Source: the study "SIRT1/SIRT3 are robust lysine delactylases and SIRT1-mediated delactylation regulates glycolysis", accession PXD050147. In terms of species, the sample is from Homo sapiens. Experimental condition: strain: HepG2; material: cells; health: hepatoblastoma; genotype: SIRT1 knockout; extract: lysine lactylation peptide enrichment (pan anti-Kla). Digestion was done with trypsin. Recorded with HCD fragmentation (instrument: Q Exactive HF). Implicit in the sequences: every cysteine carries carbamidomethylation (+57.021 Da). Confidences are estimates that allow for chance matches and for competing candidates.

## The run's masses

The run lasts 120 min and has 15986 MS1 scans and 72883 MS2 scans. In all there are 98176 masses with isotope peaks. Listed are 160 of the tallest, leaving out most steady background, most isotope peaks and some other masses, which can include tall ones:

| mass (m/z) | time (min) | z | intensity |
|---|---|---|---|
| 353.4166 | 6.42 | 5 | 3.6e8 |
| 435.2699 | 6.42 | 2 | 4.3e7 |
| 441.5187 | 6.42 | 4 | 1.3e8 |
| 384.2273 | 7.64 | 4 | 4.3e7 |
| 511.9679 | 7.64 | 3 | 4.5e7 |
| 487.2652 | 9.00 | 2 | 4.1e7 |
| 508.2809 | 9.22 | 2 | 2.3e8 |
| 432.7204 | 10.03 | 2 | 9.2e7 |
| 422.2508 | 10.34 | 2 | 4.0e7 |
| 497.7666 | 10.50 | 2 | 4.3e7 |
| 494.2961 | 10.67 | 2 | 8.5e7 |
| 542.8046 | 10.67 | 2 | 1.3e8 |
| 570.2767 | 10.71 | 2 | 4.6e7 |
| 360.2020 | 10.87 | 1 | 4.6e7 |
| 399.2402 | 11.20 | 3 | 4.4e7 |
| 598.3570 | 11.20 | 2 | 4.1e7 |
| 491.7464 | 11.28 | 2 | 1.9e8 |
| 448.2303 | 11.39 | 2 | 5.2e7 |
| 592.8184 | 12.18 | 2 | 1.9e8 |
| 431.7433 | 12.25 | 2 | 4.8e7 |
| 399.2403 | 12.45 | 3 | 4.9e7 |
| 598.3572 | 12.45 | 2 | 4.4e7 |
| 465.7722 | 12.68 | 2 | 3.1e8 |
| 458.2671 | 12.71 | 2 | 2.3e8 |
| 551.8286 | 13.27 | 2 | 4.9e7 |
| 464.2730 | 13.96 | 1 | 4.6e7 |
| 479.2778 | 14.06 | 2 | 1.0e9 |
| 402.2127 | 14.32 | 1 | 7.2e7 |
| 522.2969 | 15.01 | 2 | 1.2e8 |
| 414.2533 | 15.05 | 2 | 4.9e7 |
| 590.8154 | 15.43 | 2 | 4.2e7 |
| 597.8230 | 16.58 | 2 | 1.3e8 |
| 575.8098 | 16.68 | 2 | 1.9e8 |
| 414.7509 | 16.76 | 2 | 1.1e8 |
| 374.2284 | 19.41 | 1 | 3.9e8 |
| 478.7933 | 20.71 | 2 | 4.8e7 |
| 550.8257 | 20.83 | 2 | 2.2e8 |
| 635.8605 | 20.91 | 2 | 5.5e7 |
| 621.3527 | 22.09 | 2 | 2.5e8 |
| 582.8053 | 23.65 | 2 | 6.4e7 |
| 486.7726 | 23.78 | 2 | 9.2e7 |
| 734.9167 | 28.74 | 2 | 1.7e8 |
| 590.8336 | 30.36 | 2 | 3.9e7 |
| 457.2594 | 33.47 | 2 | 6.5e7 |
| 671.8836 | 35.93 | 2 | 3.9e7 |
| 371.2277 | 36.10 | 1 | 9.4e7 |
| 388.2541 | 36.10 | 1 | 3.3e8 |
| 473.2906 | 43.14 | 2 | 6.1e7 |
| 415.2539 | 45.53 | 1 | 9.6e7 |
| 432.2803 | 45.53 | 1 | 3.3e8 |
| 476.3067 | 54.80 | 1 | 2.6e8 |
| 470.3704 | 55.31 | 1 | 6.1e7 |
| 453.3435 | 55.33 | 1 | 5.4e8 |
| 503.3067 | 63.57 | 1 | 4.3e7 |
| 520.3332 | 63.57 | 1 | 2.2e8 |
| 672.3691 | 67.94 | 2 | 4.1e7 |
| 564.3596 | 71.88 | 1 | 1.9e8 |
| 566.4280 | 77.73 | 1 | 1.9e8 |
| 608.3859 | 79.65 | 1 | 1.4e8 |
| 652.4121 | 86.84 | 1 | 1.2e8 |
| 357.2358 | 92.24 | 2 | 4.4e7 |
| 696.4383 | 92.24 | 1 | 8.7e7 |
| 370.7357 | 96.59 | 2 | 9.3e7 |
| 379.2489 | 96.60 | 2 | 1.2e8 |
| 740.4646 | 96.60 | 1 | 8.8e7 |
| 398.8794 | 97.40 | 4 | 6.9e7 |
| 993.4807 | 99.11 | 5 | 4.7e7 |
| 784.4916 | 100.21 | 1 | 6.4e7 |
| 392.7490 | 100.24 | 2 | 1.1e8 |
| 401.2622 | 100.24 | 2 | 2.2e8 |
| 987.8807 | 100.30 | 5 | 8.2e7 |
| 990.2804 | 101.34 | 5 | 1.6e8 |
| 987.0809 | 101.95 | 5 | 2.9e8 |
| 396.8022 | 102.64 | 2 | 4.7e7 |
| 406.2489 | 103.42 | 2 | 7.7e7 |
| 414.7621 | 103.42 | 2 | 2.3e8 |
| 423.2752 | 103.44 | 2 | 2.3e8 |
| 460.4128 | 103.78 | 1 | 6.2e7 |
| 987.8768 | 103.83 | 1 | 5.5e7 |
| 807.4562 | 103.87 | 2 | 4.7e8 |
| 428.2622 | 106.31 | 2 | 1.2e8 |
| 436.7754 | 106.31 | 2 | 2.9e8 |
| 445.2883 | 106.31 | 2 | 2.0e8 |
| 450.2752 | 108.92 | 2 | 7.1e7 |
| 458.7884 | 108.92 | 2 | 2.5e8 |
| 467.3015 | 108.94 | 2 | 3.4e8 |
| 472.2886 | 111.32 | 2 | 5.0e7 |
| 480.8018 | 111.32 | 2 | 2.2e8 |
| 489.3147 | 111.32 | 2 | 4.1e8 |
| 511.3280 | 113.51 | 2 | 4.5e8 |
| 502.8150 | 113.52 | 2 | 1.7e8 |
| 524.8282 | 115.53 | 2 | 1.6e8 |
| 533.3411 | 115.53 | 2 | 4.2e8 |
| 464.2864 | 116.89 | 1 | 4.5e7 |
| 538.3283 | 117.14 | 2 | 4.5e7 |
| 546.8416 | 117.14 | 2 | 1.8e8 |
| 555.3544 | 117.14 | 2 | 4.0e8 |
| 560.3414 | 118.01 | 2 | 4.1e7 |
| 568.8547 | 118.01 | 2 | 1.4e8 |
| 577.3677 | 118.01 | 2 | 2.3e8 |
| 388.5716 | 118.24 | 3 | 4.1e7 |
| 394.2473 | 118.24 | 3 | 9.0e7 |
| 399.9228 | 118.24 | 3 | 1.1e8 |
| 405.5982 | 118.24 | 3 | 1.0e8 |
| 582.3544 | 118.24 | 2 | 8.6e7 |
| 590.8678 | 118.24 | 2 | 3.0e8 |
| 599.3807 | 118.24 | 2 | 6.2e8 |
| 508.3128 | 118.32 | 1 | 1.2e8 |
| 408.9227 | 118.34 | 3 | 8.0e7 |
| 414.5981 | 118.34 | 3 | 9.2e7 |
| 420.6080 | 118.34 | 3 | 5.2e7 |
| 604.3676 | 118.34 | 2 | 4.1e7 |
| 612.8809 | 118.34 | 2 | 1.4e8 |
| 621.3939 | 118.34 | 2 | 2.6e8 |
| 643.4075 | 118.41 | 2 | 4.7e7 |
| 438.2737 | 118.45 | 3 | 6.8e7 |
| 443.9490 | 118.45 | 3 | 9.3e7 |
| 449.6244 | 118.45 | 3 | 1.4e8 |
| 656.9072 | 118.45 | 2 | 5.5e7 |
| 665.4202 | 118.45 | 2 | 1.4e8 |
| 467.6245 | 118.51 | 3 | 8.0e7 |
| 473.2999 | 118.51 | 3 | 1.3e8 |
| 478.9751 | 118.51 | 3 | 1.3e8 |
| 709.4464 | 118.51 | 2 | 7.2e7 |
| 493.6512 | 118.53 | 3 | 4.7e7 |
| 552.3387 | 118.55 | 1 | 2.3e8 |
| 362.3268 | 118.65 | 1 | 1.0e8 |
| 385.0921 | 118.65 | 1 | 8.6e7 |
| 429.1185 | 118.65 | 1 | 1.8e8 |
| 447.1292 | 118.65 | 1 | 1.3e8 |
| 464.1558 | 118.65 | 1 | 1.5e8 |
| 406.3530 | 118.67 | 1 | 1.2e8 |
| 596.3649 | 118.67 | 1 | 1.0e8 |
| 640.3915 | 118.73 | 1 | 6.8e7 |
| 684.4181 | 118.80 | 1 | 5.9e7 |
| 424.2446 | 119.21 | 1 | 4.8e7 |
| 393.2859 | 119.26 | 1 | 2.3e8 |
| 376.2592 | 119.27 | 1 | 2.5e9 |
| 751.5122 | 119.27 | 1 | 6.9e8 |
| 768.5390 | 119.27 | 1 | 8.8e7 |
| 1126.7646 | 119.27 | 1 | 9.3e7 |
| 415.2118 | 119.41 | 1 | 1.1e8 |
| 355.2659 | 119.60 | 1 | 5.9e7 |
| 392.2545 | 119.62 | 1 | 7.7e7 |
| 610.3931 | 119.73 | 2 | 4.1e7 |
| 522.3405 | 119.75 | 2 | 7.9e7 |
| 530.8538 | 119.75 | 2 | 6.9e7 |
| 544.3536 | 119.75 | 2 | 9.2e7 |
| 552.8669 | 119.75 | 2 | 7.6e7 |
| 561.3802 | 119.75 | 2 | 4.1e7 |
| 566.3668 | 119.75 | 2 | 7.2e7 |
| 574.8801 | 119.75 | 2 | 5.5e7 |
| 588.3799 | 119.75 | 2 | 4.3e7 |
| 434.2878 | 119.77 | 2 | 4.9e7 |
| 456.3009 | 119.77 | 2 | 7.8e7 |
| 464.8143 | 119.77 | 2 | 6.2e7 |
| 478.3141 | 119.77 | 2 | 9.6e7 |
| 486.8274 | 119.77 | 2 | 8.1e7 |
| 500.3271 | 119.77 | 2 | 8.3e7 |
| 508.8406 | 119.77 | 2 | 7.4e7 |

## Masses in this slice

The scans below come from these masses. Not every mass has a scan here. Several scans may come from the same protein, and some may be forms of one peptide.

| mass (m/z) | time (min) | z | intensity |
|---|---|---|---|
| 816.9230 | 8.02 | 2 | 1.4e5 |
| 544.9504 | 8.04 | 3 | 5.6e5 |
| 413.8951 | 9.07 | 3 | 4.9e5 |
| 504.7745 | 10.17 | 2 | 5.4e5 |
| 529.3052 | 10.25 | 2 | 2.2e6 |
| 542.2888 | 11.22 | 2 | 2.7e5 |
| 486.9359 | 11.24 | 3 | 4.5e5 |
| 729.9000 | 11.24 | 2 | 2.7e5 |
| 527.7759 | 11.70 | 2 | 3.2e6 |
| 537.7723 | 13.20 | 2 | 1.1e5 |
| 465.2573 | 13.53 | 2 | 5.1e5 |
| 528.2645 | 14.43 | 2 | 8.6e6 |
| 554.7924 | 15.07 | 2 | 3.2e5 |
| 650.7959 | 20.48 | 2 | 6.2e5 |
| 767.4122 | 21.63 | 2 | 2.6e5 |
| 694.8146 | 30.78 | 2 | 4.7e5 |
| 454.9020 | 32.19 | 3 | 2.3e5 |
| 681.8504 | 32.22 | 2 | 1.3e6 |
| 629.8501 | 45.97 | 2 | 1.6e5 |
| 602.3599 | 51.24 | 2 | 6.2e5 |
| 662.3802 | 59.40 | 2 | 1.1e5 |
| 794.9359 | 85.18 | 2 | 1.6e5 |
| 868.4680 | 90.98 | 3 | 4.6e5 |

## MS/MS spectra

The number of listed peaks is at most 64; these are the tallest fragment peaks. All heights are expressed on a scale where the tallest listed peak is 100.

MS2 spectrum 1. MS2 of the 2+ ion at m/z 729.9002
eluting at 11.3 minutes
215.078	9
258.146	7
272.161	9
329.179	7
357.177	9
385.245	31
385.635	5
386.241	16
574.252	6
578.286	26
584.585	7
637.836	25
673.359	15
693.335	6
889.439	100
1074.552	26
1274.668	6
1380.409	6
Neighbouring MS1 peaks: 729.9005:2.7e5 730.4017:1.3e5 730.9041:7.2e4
Annotation:
m/z 258.146: internal-K[Lactyl]G
m/z 272.161: internal-AK[Lactyl]
m/z 329.179: internal-AK[Lactyl]G
m/z 385.245: b3
m/z 386.241: internal-K[Lactyl]GK
m/z 578.286: y5
m/z 637.836: y11^2+
m/z 673.359: y12^2+
m/z 889.439: y8
m/z 1074.552: y10
m/z 1274.668: y11
Proposed sequence: IAK[Lactyl]GKPVDSQTSR (prob. 0.40)
Source protein: HBS1-like protein (HBS1L, Q9Y450), if the peptide is right

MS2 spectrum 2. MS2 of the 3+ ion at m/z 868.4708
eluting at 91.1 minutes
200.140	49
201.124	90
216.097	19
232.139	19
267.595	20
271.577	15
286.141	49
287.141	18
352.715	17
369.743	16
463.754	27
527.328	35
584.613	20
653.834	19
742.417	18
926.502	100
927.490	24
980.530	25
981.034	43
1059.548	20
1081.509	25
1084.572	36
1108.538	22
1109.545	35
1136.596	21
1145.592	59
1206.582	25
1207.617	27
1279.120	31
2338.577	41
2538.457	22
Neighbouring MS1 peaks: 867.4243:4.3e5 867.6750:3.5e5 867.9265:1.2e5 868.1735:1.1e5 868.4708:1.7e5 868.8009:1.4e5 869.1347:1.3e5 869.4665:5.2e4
Annotation:
m/z 201.124: b2
m/z 216.097: internal-SQ
m/z 232.139: y2
m/z 286.141: internal-LGD
m/z 463.754: y9^2+
m/z 527.328: y5
m/z 742.417: y7
m/z 926.502: y9
m/z 980.530: y18^2+
m/z 981.034: y18^2+ isotope
m/z 1084.572: y11
m/z 1145.592: y22^2+
Proposed sequence: SLLGDSAPTLHLNK[Lactyl]GTPSQSPVVGR (prob. 0.35)
Source protein: Arf-GAP domain and FG repeat-containing protein 1 (AGFG1, P52594), if the peptide is right

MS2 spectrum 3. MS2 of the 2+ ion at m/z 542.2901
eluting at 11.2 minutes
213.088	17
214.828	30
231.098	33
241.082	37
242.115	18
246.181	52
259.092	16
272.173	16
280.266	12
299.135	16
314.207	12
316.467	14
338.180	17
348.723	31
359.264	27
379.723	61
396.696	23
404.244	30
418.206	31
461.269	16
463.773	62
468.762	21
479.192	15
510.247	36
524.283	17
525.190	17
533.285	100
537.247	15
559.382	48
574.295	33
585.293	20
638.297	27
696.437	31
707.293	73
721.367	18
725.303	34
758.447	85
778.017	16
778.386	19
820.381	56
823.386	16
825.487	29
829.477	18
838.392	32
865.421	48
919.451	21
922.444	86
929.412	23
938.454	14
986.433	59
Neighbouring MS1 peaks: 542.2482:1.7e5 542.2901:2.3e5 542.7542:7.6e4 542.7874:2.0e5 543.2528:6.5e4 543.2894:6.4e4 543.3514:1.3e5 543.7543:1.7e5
Annotation:
m/z 231.098: a2
m/z 241.082: b2-H2O
m/z 246.181: y2
m/z 259.092: b2
m/z 314.207: internal-K[Lactyl]L
m/z 338.180: internal-HK[Lactyl]
m/z 348.723: y5^2+
m/z 359.264: y3
m/z 404.244: y6-H2O^2+
m/z 468.762: y7-H2O^2+
m/z 525.190: b4
m/z 533.285: p-H2O^2+
m/z 559.382: y4
m/z 696.437: y5
m/z 707.293: b5-H2O
m/z 725.303: b5
m/z 820.381: b6-H2O
m/z 825.487: y6
m/z 838.392: b6
m/z 919.451: b7-H2O
Proposed sequence: EEEHK[Lactyl]LVK (prob. 0.75)
Source protein: Small subunit processome component 20 homolog (UTP20, O75691), if the peptide is right

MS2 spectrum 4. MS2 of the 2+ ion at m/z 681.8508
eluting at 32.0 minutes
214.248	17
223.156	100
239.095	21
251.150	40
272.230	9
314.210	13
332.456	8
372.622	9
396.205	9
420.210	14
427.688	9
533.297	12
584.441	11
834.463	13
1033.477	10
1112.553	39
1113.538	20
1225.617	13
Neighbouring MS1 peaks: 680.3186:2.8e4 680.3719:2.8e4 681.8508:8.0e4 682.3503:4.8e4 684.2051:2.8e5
Annotation:
m/z 223.156: a2
m/z 251.150: b2
m/z 314.210: internal-K[Lactyl]L
m/z 396.205: b3-H2O
m/z 420.210: y4
m/z 533.297: y5
m/z 834.463: y7
m/z 1112.553: y9
m/z 1225.617: y10
Proposed sequence: HIYDTK[Lactyl]LGTDK (prob. 0.90)
Source protein: Calponin-2 (CNN2, Q99439)

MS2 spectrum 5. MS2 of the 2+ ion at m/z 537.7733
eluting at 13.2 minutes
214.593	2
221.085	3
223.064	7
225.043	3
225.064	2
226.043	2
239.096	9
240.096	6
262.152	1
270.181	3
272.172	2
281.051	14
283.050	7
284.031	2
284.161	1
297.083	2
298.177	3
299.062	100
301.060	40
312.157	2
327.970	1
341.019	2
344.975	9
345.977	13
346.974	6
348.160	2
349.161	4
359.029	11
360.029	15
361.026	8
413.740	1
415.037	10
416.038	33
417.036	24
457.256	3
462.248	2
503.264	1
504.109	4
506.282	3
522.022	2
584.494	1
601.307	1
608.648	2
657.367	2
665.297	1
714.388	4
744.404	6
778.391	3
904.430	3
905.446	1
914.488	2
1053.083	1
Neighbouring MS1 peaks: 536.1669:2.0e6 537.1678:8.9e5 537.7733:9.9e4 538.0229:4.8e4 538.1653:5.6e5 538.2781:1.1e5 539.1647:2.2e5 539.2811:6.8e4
Annotation:
m/z 272.172: y2
m/z 457.256: y4
m/z 657.367: y5
m/z 744.404: y6
m/z 904.430: y7
Proposed sequence: GLCSK[Lactyl]GQPR (prob. 0.40)
Source protein: Rhotekin (RTKN, Q9BST9), if the peptide is right

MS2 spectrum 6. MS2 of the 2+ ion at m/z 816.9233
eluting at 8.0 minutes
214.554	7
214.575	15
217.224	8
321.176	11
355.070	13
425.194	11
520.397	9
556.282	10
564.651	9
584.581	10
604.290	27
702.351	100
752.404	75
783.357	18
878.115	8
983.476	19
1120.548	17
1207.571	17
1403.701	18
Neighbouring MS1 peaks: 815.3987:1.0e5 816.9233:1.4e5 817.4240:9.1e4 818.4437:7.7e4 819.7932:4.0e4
Annotation:
m/z 604.290: y9^2+
m/z 702.351: y11^2+
m/z 783.357: y6
m/z 983.476: y7
m/z 1120.548: y8
m/z 1207.571: y9
m/z 1403.701: y11
Proposed sequence: TKPVSHK[Lactyl]TENTYR (prob. 0.40)
Source protein: Small subunit processome component 20 homolog (UTP20, O75691), if the peptide is right

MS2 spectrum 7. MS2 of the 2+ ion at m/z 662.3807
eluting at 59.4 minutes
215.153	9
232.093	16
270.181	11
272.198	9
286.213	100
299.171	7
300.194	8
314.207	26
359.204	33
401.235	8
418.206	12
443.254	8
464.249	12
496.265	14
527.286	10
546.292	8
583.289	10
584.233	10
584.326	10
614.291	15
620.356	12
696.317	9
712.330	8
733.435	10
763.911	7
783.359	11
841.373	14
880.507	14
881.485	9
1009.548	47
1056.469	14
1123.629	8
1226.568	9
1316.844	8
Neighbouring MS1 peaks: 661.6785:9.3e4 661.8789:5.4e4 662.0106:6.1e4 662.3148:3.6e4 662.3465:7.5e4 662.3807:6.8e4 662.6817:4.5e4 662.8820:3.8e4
Annotation:
m/z 286.213: a2
m/z 314.207: b2
m/z 443.254: b3
m/z 464.249: y4
m/z 496.265: y8-H2O^2+
m/z 620.356: y5
m/z 733.435: y6
m/z 880.507: y7
m/z 1009.548: y8
Proposed sequence: K[Lactyl]IEFLRPGYK via the M+1 peak (prob. 0.90)
Source protein: Small subunit processome component 20 homolog (UTP20, O75691)

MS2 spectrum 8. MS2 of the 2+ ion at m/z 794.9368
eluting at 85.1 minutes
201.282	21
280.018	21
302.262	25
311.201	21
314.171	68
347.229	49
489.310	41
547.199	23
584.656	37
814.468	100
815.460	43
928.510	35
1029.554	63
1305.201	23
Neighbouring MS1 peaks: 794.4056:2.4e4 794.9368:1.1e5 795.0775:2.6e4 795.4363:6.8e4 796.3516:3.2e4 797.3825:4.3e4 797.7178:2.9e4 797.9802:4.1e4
Annotation:
m/z 314.171: b3
m/z 347.229: y2
m/z 814.468: y7
m/z 928.510: y8
m/z 1029.554: y9
Proposed sequence: ALEFVTNPDIAAK[Lactyl]K (prob. 0.30) or ALEFVTNPDIAAKK[Lactyl] (prob. 0.10)
The doubt is over which residue is modified.
Source protein: Small subunit processome component 20 homolog (UTP20, O75691), if the peptide is right

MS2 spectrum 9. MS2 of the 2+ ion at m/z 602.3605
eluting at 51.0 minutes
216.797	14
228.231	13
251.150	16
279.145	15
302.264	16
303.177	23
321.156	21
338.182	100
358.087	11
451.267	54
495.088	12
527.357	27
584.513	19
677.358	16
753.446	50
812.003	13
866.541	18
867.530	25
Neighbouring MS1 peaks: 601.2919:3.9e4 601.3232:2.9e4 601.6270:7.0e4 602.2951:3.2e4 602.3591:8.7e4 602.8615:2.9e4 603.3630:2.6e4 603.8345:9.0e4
Annotation:
m/z 251.150: internal-HL
m/z 321.156: b2-NH3
m/z 338.182: b2
m/z 451.267: b3
m/z 527.357: y5
m/z 677.358: b5
m/z 753.446: y7
m/z 866.541: y8
Proposed sequence: K[Lactyl]HLPEPVAIK (prob. 0.40)
Source protein: Small subunit processome component 20 homolog (UTP20, O75691), if the peptide is right

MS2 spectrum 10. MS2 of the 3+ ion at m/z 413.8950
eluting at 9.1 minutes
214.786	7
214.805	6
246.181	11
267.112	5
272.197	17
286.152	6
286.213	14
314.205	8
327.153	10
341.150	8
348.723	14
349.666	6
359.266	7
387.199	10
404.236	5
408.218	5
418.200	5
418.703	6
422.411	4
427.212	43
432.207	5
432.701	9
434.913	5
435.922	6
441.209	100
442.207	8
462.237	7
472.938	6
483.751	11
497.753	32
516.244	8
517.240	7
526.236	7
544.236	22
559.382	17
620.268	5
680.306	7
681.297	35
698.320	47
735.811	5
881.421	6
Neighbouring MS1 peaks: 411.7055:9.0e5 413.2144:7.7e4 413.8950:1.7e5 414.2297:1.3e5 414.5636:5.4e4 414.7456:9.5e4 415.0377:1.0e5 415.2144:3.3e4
Annotation:
m/z 246.181: y2
m/z 286.152: b2
m/z 286.213: internal-K[Lactyl]L-CO
m/z 314.205: internal-K[Lactyl]L
m/z 341.150: b5^2+
m/z 348.723: y5^2+
m/z 359.266: y3
m/z 387.199: a3
m/z 404.236: y6-H2O^2+
m/z 408.218: p-NH3^3+
m/z 432.207: b6-H2O^2+
m/z 432.701: b6-NH3^2+
m/z 441.209: b6^2+
m/z 497.753: b7^2+
m/z 516.244: a4
m/z 544.236: b4
m/z 559.382: y4
m/z 681.297: b5
m/z 881.421: b6
Proposed sequence: REEEHK[Lactyl]LVK (prob. 0.75)
Source protein: Small subunit processome component 20 homolog (UTP20, O75691), if the peptide is right

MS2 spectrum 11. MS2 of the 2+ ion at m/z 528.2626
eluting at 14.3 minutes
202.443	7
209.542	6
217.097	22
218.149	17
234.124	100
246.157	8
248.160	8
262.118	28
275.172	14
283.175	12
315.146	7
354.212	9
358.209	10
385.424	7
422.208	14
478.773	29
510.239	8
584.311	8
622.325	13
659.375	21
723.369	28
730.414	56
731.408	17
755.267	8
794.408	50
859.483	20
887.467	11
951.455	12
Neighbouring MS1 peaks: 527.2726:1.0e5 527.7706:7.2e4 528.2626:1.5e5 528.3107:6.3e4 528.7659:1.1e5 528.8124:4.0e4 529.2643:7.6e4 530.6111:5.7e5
Annotation:
m/z 218.149: y2
m/z 234.124: a2
m/z 262.118: b2
m/z 275.172: y3
m/z 315.146: b3-H2O
m/z 358.209: y4-CH4SO
m/z 422.208: y4
m/z 622.325: y5
m/z 659.375: y6-CH4SO
m/z 723.369: y6
m/z 730.414: y7-CH4SO
m/z 794.408: y7
Proposed sequence: NFATK[Lactyl]M[Oxidation]GAK (prob. 0.75)
Source protein: ATP-dependent 6-phosphofructokinase, muscle type (PFKM, P08237), if the peptide is right

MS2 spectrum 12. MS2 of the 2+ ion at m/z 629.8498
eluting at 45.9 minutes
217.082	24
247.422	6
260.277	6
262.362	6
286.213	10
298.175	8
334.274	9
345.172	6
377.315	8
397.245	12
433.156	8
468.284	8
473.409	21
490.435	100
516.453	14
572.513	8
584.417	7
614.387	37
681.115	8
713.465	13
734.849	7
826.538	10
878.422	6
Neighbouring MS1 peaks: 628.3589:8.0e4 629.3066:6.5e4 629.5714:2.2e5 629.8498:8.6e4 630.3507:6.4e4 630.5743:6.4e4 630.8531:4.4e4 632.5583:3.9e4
Annotation:
m/z 217.082: b2
m/z 397.245: internal-VPK[Lactyl]
m/z 433.156: b4
m/z 468.284: internal-PK[Lactyl]VA
m/z 614.387: y5
m/z 826.538: y7
Proposed sequence: SESEIVPK[Lactyl]VAK (prob. 0.35)
Source protein: HBS1-like protein (HBS1L, Q9Y450), if the peptide is right

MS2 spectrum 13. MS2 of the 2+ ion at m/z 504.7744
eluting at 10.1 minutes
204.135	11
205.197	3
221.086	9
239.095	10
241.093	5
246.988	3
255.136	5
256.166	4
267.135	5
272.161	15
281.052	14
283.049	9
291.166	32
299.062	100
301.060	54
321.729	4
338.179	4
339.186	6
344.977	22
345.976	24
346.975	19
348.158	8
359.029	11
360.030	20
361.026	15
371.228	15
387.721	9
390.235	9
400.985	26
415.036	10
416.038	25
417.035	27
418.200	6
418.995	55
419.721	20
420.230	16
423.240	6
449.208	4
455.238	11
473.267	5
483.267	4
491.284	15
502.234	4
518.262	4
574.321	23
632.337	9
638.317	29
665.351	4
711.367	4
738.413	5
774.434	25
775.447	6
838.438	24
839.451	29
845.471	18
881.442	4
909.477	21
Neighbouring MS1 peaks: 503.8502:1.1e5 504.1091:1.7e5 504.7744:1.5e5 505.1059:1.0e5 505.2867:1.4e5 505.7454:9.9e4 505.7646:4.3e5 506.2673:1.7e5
Annotation:
m/z 204.135: y2
m/z 291.166: y3
m/z 348.158: internal-M[Oxidation]TV
m/z 371.228: b3
m/z 387.721: y7-CH4SO^2+
m/z 390.235: y4
m/z 419.721: y7^2+
m/z 423.240: y8-CH4SO^2+
m/z 449.208: internal-K[Lactyl]M[Oxidation]T
m/z 455.238: y8^2+
m/z 473.267: y5-H2O
m/z 491.284: y5
m/z 518.262: b4
m/z 574.321: y6-CH4SO
m/z 638.317: y6
m/z 774.434: y7-CH4SO
m/z 838.438: y7
m/z 845.471: y8-CH4SO
m/z 909.477: y8
Proposed sequence: VAK[Lactyl]M[Oxidation]TVSGK (prob. 0.75)
Source protein: HBS1-like protein (HBS1L, Q9Y450), if the peptide is right

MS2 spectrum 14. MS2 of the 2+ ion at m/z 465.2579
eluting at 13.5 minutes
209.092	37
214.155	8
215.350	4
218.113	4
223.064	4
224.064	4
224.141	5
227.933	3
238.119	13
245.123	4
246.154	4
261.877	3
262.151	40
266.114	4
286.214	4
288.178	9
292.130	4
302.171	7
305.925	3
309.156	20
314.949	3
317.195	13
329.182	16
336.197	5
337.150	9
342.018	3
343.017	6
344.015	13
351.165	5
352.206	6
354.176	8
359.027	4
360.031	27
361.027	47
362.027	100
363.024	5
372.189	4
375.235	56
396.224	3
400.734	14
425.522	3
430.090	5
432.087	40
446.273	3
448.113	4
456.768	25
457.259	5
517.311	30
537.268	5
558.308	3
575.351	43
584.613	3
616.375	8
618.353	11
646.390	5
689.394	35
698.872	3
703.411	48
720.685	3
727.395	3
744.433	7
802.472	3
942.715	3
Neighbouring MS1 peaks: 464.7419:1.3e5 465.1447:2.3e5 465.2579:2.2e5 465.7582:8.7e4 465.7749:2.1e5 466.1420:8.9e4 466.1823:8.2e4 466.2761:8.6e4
Annotation:
m/z 209.092: b2-H2O
m/z 245.123: y2-NH3
m/z 262.151: y2
m/z 266.114: b3-H2O
m/z 288.178: y4^2+
m/z 329.182: internal-GAK[Lactyl]
m/z 337.150: b4-H2O
m/z 352.206: y6^2+
m/z 375.235: y3
m/z 400.734: y7^2+
m/z 537.268: b5-H2O
m/z 575.351: y4
m/z 646.390: y5
m/z 703.411: y6
Proposed sequence: EPGAK[Lactyl]ISR (prob. 0.75)
Source protein: High mobility group nucleosome-binding domain-containing protein 3 (HMGN3, Q15651), if the peptide is right

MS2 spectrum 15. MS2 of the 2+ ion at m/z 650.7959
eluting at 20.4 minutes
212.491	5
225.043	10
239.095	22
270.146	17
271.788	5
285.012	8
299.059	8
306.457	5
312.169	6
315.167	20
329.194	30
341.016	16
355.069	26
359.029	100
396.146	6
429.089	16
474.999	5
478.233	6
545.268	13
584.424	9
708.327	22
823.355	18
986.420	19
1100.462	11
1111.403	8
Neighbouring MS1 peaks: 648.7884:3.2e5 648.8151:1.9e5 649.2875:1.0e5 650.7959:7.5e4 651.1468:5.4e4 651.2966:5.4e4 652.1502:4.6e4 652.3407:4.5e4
Annotation:
m/z 312.169: y3-NH3
m/z 315.167: b2
m/z 329.194: y3
m/z 478.233: b3
m/z 545.268: y5
m/z 708.327: y6
m/z 823.355: y7
m/z 986.420: y8
m/z 1100.462: y9
Proposed sequence: K[Lactyl]NYDYSEPGR (prob. 0.90)
Source protein: Ubiquitin carboxyl-terminal hydrolase 15 (USP15, Q9Y4E8)

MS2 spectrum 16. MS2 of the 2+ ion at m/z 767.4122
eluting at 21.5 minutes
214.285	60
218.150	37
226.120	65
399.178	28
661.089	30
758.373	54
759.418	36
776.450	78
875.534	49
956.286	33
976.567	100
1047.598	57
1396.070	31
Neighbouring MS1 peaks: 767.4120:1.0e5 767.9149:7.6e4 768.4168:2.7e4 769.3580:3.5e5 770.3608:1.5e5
Annotation:
m/z 218.150: y2
m/z 226.120: b2-H2O
m/z 758.373: b7
m/z 759.418: y7-NH3
m/z 776.450: y7
m/z 875.534: y8
m/z 976.567: y9
m/z 1047.598: y10
Proposed sequence: DKNEATVSTGK[Lactyl]IAK (prob. 0.35)
Source protein: HBS1-like protein (HBS1L, Q9Y450), if the peptide is right

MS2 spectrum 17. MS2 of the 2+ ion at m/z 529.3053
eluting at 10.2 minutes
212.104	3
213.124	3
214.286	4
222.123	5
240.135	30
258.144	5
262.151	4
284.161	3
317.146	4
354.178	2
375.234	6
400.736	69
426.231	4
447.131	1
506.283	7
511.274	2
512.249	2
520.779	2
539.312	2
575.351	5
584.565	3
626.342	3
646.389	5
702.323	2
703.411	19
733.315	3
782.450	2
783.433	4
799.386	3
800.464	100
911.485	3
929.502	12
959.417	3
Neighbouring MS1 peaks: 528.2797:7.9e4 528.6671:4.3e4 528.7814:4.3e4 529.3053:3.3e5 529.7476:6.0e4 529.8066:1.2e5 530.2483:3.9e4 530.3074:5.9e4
Annotation:
m/z 240.135: b2-H2O
m/z 258.144: b2
m/z 262.151: y2
m/z 375.234: y3
m/z 400.736: y7^2+
m/z 575.351: y4
m/z 646.389: y5
m/z 703.411: y6
m/z 782.450: y7-H2O
m/z 783.433: y7-NH3
m/z 800.464: y7
m/z 929.502: y8
Proposed sequence: KEPGAK[Lactyl]ISR (prob. 0.75)
Source protein: High mobility group nucleosome-binding domain-containing protein 3 (HMGN3, Q15651), if the peptide is right

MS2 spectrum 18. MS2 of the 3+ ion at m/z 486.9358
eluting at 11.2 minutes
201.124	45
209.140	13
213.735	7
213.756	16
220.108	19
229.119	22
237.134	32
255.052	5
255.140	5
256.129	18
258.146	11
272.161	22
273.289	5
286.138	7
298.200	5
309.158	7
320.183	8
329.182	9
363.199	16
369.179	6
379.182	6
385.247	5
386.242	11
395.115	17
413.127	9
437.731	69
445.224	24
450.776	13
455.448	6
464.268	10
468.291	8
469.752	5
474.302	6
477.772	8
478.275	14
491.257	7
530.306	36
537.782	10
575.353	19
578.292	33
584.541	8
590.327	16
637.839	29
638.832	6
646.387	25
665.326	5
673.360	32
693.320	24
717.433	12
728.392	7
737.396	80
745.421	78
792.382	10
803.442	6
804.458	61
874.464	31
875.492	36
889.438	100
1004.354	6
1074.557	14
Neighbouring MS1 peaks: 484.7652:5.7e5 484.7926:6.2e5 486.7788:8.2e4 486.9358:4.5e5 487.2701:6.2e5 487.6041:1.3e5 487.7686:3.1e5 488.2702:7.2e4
Annotation:
m/z 329.182: internal-AK[Lactyl]G
m/z 363.199: y3
m/z 385.247: b3
m/z 386.242: internal-K[Lactyl]GK
m/z 445.224: y8^2+
m/z 491.257: y4
m/z 537.782: y10^2+
m/z 578.292: y5
m/z 590.327: b11-H2O^2+
m/z 637.839: y11^2+
m/z 673.360: y12^2+
m/z 693.320: y6
m/z 792.382: y7
m/z 889.438: y8
m/z 1074.557: y10
Proposed sequence: IAK[Lactyl]GKPVDSQTSR (prob. 0.75)
Source protein: HBS1-like protein (HBS1L, Q9Y450), if the peptide is right

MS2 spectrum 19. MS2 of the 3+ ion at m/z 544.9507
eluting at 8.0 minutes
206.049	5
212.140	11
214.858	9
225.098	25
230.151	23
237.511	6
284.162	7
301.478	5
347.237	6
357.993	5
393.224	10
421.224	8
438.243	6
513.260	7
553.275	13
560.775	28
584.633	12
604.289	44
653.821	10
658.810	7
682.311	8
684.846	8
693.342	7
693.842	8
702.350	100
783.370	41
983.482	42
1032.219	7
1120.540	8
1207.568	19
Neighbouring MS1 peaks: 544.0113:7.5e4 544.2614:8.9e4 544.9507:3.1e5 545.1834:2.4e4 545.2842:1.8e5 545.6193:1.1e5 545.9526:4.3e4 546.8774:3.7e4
Annotation:
m/z 212.140: b2-H2O
m/z 225.098: internal-SH
m/z 230.151: b2
m/z 284.162: internal-PVS
m/z 421.224: y3-H2O
m/z 553.275: y4
m/z 560.775: y8^2+
m/z 604.289: y9^2+
m/z 653.821: y10^2+
m/z 682.311: y5
m/z 693.342: y11-H2O^2+
m/z 693.842: y11-NH3^2+
m/z 702.350: y11^2+
m/z 783.370: y6
m/z 983.482: y7
m/z 1120.540: y8
m/z 1207.568: y9
Proposed sequence: TKPVSHK[Lactyl]TENTYR (prob. 0.75)
Source protein: Small subunit processome component 20 homolog (UTP20, O75691), if the peptide is right

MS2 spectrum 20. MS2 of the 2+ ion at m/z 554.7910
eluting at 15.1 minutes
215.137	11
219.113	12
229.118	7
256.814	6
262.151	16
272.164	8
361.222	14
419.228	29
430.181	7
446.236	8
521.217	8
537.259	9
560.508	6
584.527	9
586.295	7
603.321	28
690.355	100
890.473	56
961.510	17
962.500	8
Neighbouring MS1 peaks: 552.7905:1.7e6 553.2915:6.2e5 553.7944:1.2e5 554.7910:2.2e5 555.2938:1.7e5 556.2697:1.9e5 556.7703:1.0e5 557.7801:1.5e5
Annotation:
m/z 219.113: b2
m/z 262.151: y2
m/z 361.222: y3
m/z 419.228: b3
m/z 586.295: y5-NH3
m/z 603.321: y5
m/z 690.355: y6
m/z 890.473: y7
m/z 961.510: y8
Proposed sequence: FAK[Lactyl]SNQVSR (prob. 0.90)
Source protein: Putative RNA polymerase II subunit B1 CTD phosphatase RPAP2 (RPAP2, Q8IXW5)

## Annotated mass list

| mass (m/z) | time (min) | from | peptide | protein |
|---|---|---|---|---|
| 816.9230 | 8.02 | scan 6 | TKPVSHK[Lactyl]TENTYR (only a guess) | UTP20, if the peptide is right |
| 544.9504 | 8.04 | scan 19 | TKPVSHK[Lactyl]TENTYR (uncertain) | UTP20, if the peptide is right |
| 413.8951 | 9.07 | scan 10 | REEEHK[Lactyl]LVK (uncertain) | UTP20, if the peptide is right |
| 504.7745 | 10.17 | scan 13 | VAK[Lactyl]M[Oxidation]TVSGK (uncertain) | HBS1L, if the peptide is right |
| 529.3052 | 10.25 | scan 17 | KEPGAK[Lactyl]ISR (uncertain) | HMGN3, if the peptide is right |
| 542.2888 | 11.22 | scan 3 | EEEHK[Lactyl]LVK (uncertain) | UTP20, if the peptide is right |
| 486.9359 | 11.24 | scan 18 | IAK[Lactyl]GKPVDSQTSR (uncertain) | HBS1L, if the peptide is right |
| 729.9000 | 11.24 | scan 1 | IAK[Lactyl]GKPVDSQTSR (only a guess) | HBS1L, if the peptide is right |
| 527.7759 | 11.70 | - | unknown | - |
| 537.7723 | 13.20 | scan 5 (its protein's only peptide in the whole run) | GLCSK[Lactyl]GQPR (only a guess) | RTKN, if the peptide is right (rests on one peptide) |
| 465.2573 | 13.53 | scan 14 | EPGAK[Lactyl]ISR (uncertain) | HMGN3, if the peptide is right |
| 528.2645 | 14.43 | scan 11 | NFATK[Lactyl]M[Oxidation]GAK (uncertain) | PFKM, if the peptide is right |
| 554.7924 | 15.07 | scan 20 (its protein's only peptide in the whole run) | FAK[Lactyl]SNQVSR | RPAP2 (rests on one peptide) |
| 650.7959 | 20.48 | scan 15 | K[Lactyl]NYDYSEPGR | USP15 |
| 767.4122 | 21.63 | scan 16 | DKNEATVSTGK[Lactyl]IAK (only a guess) | HBS1L, if the peptide is right |
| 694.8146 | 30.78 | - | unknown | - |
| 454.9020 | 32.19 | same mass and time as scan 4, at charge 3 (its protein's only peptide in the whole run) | HIYDTK[Lactyl]LGTDK | CNN2 (rests on one peptide) |
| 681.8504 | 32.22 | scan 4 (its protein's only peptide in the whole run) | HIYDTK[Lactyl]LGTDK | CNN2 (rests on one peptide) |
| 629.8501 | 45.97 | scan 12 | SESEIVPK[Lactyl]VAK (only a guess) | HBS1L, if the peptide is right |
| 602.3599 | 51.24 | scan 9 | K[Lactyl]HLPEPVAIK (only a guess) | UTP20, if the peptide is right |
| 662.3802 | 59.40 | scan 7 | K[Lactyl]IEFLRPGYK via the M+1 peak | UTP20 |
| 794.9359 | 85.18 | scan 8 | ALEFVTNPDIAAK[Lactyl]K (only a guess) | UTP20, if the peptide is right |
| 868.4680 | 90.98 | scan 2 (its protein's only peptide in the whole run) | SLLGDSAPTLHLNK[Lactyl]GTPSQSPVVGR (only a guess) | AGFG1, if the peptide is right (rests on one peptide) |